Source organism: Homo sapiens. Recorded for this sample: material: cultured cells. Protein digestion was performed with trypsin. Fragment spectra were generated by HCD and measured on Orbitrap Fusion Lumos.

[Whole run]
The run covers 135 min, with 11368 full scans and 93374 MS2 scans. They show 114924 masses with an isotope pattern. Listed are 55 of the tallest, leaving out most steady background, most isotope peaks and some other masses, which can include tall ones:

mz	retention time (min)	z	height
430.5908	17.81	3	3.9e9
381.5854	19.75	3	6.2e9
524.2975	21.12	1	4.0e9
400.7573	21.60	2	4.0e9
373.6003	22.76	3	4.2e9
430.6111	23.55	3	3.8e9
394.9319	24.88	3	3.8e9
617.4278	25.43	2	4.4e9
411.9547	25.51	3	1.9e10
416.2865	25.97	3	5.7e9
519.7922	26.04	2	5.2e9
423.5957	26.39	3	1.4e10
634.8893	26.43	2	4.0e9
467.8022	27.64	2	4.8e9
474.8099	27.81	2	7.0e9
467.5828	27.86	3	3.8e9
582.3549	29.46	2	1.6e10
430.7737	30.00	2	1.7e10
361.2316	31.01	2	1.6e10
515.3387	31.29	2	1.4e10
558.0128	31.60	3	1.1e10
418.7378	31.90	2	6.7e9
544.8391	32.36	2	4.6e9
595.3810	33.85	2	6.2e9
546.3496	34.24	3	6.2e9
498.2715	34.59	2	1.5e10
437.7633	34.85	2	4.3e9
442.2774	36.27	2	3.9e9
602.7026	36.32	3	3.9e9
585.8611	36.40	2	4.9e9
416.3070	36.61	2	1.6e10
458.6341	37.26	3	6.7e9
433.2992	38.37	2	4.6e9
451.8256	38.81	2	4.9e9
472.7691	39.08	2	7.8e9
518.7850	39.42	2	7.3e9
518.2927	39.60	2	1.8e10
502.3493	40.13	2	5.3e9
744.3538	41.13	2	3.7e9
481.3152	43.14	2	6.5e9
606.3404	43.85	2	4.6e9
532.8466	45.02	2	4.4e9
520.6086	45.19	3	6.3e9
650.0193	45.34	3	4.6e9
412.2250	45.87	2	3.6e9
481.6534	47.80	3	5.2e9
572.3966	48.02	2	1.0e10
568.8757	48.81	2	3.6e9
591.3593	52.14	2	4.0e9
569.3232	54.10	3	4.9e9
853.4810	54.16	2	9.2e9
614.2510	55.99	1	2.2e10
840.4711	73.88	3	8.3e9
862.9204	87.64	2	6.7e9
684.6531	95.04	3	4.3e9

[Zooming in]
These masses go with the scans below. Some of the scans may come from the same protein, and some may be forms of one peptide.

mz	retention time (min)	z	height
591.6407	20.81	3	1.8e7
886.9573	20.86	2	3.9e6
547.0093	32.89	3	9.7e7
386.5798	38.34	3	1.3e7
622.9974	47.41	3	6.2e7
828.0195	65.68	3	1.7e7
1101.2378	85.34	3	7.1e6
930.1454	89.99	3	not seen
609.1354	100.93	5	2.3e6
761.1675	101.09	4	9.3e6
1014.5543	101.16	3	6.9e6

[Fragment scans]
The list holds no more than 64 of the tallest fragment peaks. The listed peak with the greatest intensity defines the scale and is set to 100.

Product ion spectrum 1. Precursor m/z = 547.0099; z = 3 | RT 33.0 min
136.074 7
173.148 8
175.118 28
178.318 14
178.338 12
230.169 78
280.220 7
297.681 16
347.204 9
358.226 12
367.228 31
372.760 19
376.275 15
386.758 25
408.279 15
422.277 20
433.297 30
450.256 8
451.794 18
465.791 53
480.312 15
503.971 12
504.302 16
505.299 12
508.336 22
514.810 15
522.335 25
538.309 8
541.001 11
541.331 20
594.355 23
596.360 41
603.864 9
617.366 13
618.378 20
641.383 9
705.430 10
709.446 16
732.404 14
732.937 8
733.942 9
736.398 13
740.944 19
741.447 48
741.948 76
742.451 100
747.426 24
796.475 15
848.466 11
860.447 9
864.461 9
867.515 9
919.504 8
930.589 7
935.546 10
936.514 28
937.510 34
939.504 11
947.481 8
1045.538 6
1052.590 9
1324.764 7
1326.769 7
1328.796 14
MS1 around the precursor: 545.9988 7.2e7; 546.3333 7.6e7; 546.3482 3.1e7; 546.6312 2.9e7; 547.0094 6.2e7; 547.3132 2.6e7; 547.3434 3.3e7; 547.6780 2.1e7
Candidate sequences:
1. (tmt)-K(tmt)GQASLYGK(tmt) (0.99)
Source protein: SWI/SNF complex subunit SMARCC1 (SMARCC1, Q92922)
Explained peaks: whole tag (230.17), b5++ (465.79), y3+ (596.36), y2+ (433.30), b6++ (522.34), b3++ (386.76), b4++ (422.28), parent-NH3+++ (541.33), y4+ (709.45), y5+ (796.48), y1+ (376.28), parent-H2O+++ (541.00), y6+ (867.52), b7++ (603.86), y8+ (1052.59), imm Y (136.07)

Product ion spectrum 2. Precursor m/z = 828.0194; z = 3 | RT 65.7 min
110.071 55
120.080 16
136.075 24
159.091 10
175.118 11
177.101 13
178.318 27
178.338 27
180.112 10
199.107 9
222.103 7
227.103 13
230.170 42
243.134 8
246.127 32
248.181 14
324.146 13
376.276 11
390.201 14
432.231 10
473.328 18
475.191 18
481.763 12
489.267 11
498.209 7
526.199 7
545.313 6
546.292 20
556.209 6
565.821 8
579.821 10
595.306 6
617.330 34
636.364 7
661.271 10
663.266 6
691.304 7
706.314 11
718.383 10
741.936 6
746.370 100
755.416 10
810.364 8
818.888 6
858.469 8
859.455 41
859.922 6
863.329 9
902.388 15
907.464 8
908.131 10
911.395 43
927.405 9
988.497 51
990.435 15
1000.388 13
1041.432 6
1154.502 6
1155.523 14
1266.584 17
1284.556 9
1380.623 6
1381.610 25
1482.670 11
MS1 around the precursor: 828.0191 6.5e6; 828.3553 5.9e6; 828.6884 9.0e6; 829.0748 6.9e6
Candidate sequences:
1. (tmt)-C(cam)VGAELEYDSEHSDWHGFD (0.99)
Source protein: Adipose-secreted signaling protein (ADISSP, Q9GZN8)
Explained peaks: b5+ (746.37), imm H (110.07), b7+ (988.50), b14++ (911.40), whole tag (230.17), b6+ (859.46), b4+ (617.33), imm Y (136.08), b3+ (546.29), y4+ (475.19), b9+ (1266.58), imm F (120.08), b14-H2O++ (902.39), b1+ (390.20), y8+ (1000.39), internal WH (324.15), b11+ (1482.67), b2+ (489.27), imm W (159.09), y5+ (661.27), y7+ (863.33), internal EL (243.13), b12++ (810.36), y9-H2O++ (556.21)

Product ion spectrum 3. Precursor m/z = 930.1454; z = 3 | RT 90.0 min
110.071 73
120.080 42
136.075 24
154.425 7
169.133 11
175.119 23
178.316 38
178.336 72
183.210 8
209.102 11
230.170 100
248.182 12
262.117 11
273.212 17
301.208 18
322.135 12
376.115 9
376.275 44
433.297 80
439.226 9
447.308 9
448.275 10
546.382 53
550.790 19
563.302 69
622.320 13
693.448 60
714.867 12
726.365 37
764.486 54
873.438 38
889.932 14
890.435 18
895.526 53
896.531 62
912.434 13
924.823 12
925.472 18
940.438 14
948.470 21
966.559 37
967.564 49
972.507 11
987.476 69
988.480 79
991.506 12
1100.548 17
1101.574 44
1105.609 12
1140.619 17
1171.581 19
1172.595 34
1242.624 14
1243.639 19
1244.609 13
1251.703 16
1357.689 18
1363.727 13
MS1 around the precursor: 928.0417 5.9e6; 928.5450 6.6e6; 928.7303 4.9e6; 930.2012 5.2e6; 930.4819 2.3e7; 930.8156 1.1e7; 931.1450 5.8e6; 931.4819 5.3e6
Candidate sequences:
1. (tmt)-AFDYFNLAANAGNSHAMAFLGK(tmt) (0.99)
Source protein: Protein sel-1 homolog 1 (SEL1L, Q9UBV2)
Explained peaks: whole tag (230.17), y2+ (433.30), b6+ 13C (988.48), imm H (110.07), b6+ (987.48), b3+ (563.30), y4+ (693.45), y5+ (764.49), y3+ (546.38), y6+ (895.53), y1+ (376.28), imm F (120.08), b5+ (873.44), b4+ (726.37), y7+ (966.56), imm Y (136.08), b1+ (301.21), a1+ (273.21), b9+ (1242.62), y21++ (1244.61), internal HA (209.10), internal FN (262.12), b2+ (448.28)

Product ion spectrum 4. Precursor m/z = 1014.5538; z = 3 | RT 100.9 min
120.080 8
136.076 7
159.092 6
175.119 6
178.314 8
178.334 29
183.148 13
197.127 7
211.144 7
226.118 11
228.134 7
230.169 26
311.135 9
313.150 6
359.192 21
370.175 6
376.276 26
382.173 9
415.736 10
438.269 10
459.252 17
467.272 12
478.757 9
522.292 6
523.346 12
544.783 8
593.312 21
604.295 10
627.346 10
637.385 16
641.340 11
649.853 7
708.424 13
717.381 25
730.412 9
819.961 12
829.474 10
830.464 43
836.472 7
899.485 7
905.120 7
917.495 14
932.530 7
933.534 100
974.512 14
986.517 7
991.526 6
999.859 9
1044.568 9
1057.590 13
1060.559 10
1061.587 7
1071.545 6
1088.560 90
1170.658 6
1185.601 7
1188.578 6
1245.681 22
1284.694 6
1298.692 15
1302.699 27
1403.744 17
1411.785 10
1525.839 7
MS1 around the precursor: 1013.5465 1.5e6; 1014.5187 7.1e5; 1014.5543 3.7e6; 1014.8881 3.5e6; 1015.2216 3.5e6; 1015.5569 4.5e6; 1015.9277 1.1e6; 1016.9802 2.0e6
Candidate sequences:
1. (tmt)-MENILSGNPLLNLTGPSQPQANFK(tmt) (0.99)
Source protein: Spliceosome-associated protein CWC15 homolog (CWC15, Q9P013)
Explained peaks: y6+ (933.53), b8+ (1088.56), b5+ (830.46), y10+ (1302.70), y1+ (376.28), whole tag (230.17), b4+ (717.38), y9+ (1245.68), y11+ (1403.74), y3+ (637.39), b10+ (1298.69), b6+ (917.50), b7+ (974.51), y4+ (708.42), internal PL-CO (183.15), y6++ (467.27), y2+ (523.35), internal QP (226.12), internal NPLL (438.27), b3+ (604.30), a8+ (1060.56), b11+ (1411.79), y7-NH3+ (1044.57), imm F (120.08), b12+ (1525.84), internal NI (228.13), internal PL (211.14), b9+ (1185.60), y7+ (1061.59), y5+ (836.47), b6-H2O+ (899.49), b8-NH3+ (1071.55), internal PSQ (313.15), y10-H2O+ (1284.69), internal GPSQ (370.18)

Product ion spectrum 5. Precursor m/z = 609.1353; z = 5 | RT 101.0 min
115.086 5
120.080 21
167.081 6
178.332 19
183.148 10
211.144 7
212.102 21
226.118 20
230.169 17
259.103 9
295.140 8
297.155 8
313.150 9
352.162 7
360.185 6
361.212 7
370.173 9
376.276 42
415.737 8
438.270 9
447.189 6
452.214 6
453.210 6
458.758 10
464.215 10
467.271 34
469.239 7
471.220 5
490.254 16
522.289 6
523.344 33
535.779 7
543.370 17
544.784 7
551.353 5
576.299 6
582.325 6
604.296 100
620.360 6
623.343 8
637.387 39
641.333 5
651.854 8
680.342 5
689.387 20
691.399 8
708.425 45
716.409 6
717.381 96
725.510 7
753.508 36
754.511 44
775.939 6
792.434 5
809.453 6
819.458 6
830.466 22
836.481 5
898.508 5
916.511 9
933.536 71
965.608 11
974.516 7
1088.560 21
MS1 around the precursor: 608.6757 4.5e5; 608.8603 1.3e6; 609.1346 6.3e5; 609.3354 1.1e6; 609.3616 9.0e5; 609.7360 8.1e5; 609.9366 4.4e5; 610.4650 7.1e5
Same neutral mass as scan 4, at another charge and at about the same time. Shared peaks include scan 4's b8+, y1+, y2+, y3+, y4+, y5+, y6+ and y6++.
Candidate sequences:
1. (tmt)-MENILSGNPLLNLTGPSQPQANFK(tmt) (0.99)
Source protein: Spliceosome-associated protein CWC15 homolog (CWC15, Q9P013)
Explained peaks: b3+ (604.30), b4+ (717.38), y6+ (933.54), y4+ (708.43), y1+ (376.28), y3+ (637.39), y6++ (467.27), y2+ (523.34), b5+ (830.47), imm F (120.08), b8+ (1088.56), internal NP (212.10), a4+ (689.39), internal QP (226.12), whole tag (230.17), b2+ (490.25), y6-NH3++ (458.76), internal PL-CO (183.15), internal PSQ (313.15), internal NPLL (438.27), internal SGN (259.10), y6-NH3+ (916.51), internal GPSQ (370.17), y9++ (623.34), y10++ (651.85), y4-NH3+ (691.40), internal PSQ-H2O (295.14), internal PQA (297.16), internal PL (211.14), b7+ (974.52), b1+ (361.21), y5-NH3+ (819.46), y3-NH3+ (620.36), a3+ (576.30), y5+ (836.48), internal PLLNL (551.35)

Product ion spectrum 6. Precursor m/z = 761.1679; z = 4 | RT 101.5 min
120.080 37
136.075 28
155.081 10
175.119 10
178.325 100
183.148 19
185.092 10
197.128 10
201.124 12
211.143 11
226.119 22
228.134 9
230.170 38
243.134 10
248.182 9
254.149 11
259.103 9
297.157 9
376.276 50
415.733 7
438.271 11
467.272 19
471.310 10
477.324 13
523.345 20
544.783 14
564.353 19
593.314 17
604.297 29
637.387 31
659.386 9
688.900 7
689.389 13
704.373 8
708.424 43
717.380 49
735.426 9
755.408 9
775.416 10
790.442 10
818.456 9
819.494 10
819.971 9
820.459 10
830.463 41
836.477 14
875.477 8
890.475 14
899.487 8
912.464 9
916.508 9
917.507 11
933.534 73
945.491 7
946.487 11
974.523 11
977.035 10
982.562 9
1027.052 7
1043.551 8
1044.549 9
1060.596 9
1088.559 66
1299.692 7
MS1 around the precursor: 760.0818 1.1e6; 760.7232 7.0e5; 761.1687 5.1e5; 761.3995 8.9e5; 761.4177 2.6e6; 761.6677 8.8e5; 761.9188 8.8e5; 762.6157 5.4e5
The same neutral mass as scan 5, in a different charge state and at about the same time. Recurring here: that scan's b8+, y1+, y2+, y3+, y4+, y5+, y6+ and y6++.
Candidate sequences:
1. (tmt)-MENILSGNPLLNLTGPSQPQANFK(tmt) (0.99)
Source protein: Spliceosome-associated protein CWC15 homolog (CWC15, Q9P013)
Explained peaks: y6+ (933.53), b8+ (1088.56), y1+ (376.28), b4+ (717.38), y4+ (708.42), b5+ (830.46), whole tag (230.17), imm F (120.08), y3+ (637.39), b3+ (604.30), internal QP (226.12), y2+ (523.35), y6++ (467.27), internal PL-CO (183.15), y5+ (836.48), a4+ (689.39), internal LS (201.12), b7+ (974.52), b6+ (917.51), internal NPLL (438.27), internal PL (211.14), internal GP (155.08), internal PS (185.09), internal NI (228.13), internal PQA (297.16), y6-NH3+ (916.51), internal SGN (259.10), b6-H2O+ (899.49)

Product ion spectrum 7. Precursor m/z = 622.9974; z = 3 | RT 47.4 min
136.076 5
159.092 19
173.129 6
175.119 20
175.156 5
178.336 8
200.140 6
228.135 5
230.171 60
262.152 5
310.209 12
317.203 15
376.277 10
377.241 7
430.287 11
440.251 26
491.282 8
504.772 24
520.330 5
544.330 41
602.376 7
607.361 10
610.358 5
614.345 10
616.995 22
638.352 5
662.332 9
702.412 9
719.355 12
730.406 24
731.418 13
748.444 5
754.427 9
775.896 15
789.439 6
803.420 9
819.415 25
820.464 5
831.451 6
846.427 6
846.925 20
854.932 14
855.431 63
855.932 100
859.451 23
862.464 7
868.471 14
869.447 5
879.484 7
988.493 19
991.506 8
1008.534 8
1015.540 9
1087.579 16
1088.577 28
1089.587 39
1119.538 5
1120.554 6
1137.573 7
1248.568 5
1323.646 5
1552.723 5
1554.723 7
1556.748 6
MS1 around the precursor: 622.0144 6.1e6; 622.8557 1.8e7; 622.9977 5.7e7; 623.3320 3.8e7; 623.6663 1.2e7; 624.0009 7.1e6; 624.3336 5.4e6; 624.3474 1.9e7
Candidate sequences:
1. (tmt)-SLNWEEMEK(tmt)SR (0.99)
Source protein: Proteasome assembly chaperone 2 (PSMG2, Q969U7)
Explained peaks: whole tag (230.17), b3+ (544.33), y5++ (440.25), b4+ (730.41), y6++ (504.77), b5+ (859.45), parent-H2O+++ (617.00), b10++ (846.93), y1+ (175.12), imm W (159.09), b6+ (988.49), b1+ (317.20), y10++ (775.90), y4-NH3+ (731.42), y3++ (310.21), y9++ (719.36), b2+ (430.29), b9++ (803.42), a4+ (702.41), y8++ (662.33), y6-NH3+ (991.51), y6+ (1008.53), y7+ (1137.57), y5+ (879.48), y3-NH3+ (602.38), y5-NH3+ (862.46), a5+ (831.45), y7-NH3+ (1120.55), internal LN-CO (200.14), b7+ (1119.54), b8+ (1248.57), internal LN (228.14), y4+ (748.44), y2+ (262.15), y8+ (1323.65)
Another precursor seems to contribute: (tmt)-FNFSGSK(tmt), charge 2, m/z 622.86; its peaks: y1+ (376.28), b2+ (491.28), y3+ (520.33), y4+ (607.36), b3+ (638.35), y5+ (754.43), y6+ (868.47)

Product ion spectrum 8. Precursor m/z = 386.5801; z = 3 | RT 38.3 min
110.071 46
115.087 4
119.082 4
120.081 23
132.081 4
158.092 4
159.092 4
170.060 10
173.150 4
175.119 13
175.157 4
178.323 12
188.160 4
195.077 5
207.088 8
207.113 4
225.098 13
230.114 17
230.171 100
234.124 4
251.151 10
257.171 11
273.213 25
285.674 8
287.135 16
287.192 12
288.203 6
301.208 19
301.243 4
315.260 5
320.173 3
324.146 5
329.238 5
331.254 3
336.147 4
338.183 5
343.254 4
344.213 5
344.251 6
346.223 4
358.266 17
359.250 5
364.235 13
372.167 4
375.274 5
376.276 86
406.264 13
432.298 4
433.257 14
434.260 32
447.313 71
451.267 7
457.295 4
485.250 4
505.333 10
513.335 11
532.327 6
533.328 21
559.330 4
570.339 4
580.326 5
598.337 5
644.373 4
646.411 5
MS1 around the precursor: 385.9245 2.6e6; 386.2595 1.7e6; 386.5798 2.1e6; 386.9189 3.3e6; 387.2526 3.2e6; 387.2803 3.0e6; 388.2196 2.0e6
Candidate sequences:
1. LLHSFLAK(tmt) (0.98)
Source protein: Acyl-coenzyme A thioesterase 9, mitochondrial (ACOT9, Q9Y305)
Explained peaks: whole tag (230.17), y1+ (376.28), y2+ (447.31), imm H (110.07), imm F (120.08), y1-H2O+ (358.27), b4-H2O+ (433.26), b3+ (364.24), b4+ (451.27), b5-H2O+ (580.33), b5+ (598.34), y1-NH3+ (359.25), internal LHS (338.18), internal HSF (372.17), internal LHSF (485.25), a5+ (570.34), b3-H2O+ (346.22), internal LHS-H2O (320.17)

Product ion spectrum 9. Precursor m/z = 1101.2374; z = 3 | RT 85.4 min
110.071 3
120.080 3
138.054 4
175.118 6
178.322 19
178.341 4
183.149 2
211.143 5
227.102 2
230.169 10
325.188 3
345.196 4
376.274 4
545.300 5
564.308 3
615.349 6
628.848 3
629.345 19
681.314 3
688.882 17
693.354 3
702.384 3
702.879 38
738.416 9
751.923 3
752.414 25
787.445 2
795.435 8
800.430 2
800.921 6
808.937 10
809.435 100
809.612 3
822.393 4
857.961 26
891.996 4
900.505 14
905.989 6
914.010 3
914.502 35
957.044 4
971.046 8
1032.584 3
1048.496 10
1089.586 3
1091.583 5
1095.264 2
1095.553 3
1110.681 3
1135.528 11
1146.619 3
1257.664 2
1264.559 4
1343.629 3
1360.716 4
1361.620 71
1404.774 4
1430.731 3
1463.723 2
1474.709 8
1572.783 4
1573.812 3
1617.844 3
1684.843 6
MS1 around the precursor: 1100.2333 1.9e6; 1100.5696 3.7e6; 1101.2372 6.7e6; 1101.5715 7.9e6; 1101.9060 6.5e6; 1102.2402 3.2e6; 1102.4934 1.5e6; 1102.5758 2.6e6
Candidate sequences:
1. (tmt)-DSENK(tmt)GPAFVNPLIPESPEEEELFR (0.99)
Source protein: Acyl-coenzyme A thioesterase 9, mitochondrial (ACOT9, Q9Y305)
Explained peaks: b11++ (809.44), y11+ (1361.62), b9++ (702.88), b13++ (914.50), b12++ (857.96), b10++ (752.41), b8++ (629.35), y9+ (1135.53), whole tag (230.17), y8+ (1048.50), b14++ (971.05), y12+ (1474.71), y14+ (1684.84), b11-NH3++ (800.92), y1+ (175.12), b13-NH3++ (905.99), internal PL (211.14), b6++ (545.30), b1+ (345.20), y10+ (1264.56), y6+ (822.39), internal NPL (325.19), parent-NH3+++ (1095.55), y11++ (681.31), y5+ (693.35), b6+ (1089.59), y4+ (564.31), b11+ (1617.84), imm F (120.08), internal PL-CO (183.15), internal PE (227.10), b11-H2O++ (800.43)

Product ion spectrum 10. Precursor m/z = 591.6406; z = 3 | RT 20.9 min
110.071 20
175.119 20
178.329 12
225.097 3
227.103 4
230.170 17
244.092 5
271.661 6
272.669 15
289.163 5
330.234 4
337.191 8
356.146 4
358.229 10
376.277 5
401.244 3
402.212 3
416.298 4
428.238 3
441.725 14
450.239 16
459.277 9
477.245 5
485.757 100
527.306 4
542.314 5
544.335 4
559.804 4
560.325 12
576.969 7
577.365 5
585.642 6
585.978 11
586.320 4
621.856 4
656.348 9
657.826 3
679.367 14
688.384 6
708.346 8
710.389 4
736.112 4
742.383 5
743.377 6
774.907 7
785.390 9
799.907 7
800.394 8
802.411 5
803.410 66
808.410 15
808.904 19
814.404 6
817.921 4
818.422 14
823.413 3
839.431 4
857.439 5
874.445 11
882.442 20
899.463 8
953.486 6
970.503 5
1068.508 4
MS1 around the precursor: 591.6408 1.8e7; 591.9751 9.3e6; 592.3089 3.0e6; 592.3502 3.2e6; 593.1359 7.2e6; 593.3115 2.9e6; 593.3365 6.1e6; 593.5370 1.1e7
Candidate sequences:
1. (tmt)-QTTQDAPEEVRNR (0.99)
Source protein: Spliceosome-associated protein CWC15 homolog (CWC15, Q9P013)
Explained peaks: y8++ (485.76), b5+ (803.41), y1+ (175.12), y7-NH3+ (882.44), whole tag (230.17), y7++ (450.24), y4++ (272.67), y7-NH3++ (441.73), b3+ (560.33), b6+ (874.45), parent-H2O+++ 13C (585.98), b1+ (358.23), b5-H2O+ (785.39), y5-NH3+ (656.35), b2+ (459.28), y12++ (708.35), y5++ (337.19), y7+ (899.46), b12++ (799.91), parent-H2O+++ (585.64), b4+ (688.38), b7-H2O+ (953.49), y8+ (970.50), y6+ (802.41), b3-H2O+ (542.31), internal QD (244.09), y8-NH3++ (477.25), y2+ (289.16), a1+ (330.23), y4-NH3+ (527.31), y4+ (544.34), internal PEE (356.15), internal PE (227.10), y9-NH3+ (1068.51), y3-NH3+ (428.24), y11++ (657.83)

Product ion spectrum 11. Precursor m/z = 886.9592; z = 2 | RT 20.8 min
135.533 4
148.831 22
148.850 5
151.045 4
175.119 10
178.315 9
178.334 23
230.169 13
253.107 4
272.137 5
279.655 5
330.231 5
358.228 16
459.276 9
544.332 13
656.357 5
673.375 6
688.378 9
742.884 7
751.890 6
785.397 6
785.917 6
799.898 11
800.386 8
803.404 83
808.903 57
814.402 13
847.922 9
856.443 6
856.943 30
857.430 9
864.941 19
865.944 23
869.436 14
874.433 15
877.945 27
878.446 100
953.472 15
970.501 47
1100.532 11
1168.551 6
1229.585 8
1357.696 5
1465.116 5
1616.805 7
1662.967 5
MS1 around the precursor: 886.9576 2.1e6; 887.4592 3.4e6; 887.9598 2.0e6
Same neutral mass as scan 10, at another charge and at about the same time. Recurring here: that scan's b2+, b4+, b5+, b6+, b12++, y1+, y4+ and y8+.
Candidate sequences:
1. (tmt)-QTTQDAPEEVRNR (0.99)
Source protein: Spliceosome-associated protein CWC15 homolog (CWC15, Q9P013)
Explained peaks: parent-NH3++ (878.45), b5+ (803.40), y8+ (970.50), parent-H2O++ (877.95), b1+ (358.23), b7-H2O+ (953.47), b6+ (874.43), whole tag (230.17), y4+ (544.33), b12++ (799.90), b8+ (1100.53), y1+ (175.12), b2+ (459.28), b6-NH3+ (857.43), b4+ (688.38), b9+ (1229.59), b11++ (742.88), b6-H2O+ (856.44), y5+ (673.38), b5-H2O+ (785.40), y2-NH3+ (272.14), a1+ (330.23), y5-NH3+ (656.36)

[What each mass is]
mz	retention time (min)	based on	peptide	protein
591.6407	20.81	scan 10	(tmt)-QTTQDAPEEVRNR	CWC15
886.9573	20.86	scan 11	(tmt)-QTTQDAPEEVRNR	CWC15
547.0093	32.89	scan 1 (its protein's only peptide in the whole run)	(tmt)-K(tmt)GQASLYGK(tmt)	SMARCC1 (rests on one peptide)
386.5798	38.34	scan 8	LLHSFLAK(tmt)	ACOT9
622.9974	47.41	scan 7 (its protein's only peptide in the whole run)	(tmt)-SLNWEEMEK(tmt)SR	PSMG2 (rests on one peptide)
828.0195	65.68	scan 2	(tmt)-C(cam)VGAELEYDSEHSDWHGFD	ADISSP
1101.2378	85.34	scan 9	(tmt)-DSENK(tmt)GPAFVNPLIPESPEEEELFR	ACOT9
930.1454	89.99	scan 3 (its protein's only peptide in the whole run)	(tmt)-AFDYFNLAANAGNSHAMAFLGK(tmt)	SEL1L (rests on one peptide)
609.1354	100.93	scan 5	(tmt)-MENILSGNPLLNLTGPSQPQANFK(tmt)	CWC15
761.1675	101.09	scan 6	(tmt)-MENILSGNPLLNLTGPSQPQANFK(tmt)	CWC15
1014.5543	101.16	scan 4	(tmt)-MENILSGNPLLNLTGPSQPQANFK(tmt)	CWC15

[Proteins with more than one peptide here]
- Scans 4, 5, 6, 10 and 11: 2 peptides of Spliceosome-associated protein CWC15 homolog (CWC15, Q9P013). These scans cover residues 45-57 and 160-183 of its 229 residues.
- Scans 8 and 9: 2 peptides of Acyl-coenzyme A thioesterase 9, mitochondrial (ACOT9, Q9Y305). These scans cover residues 66-73 and 207-231 of its 439 residues.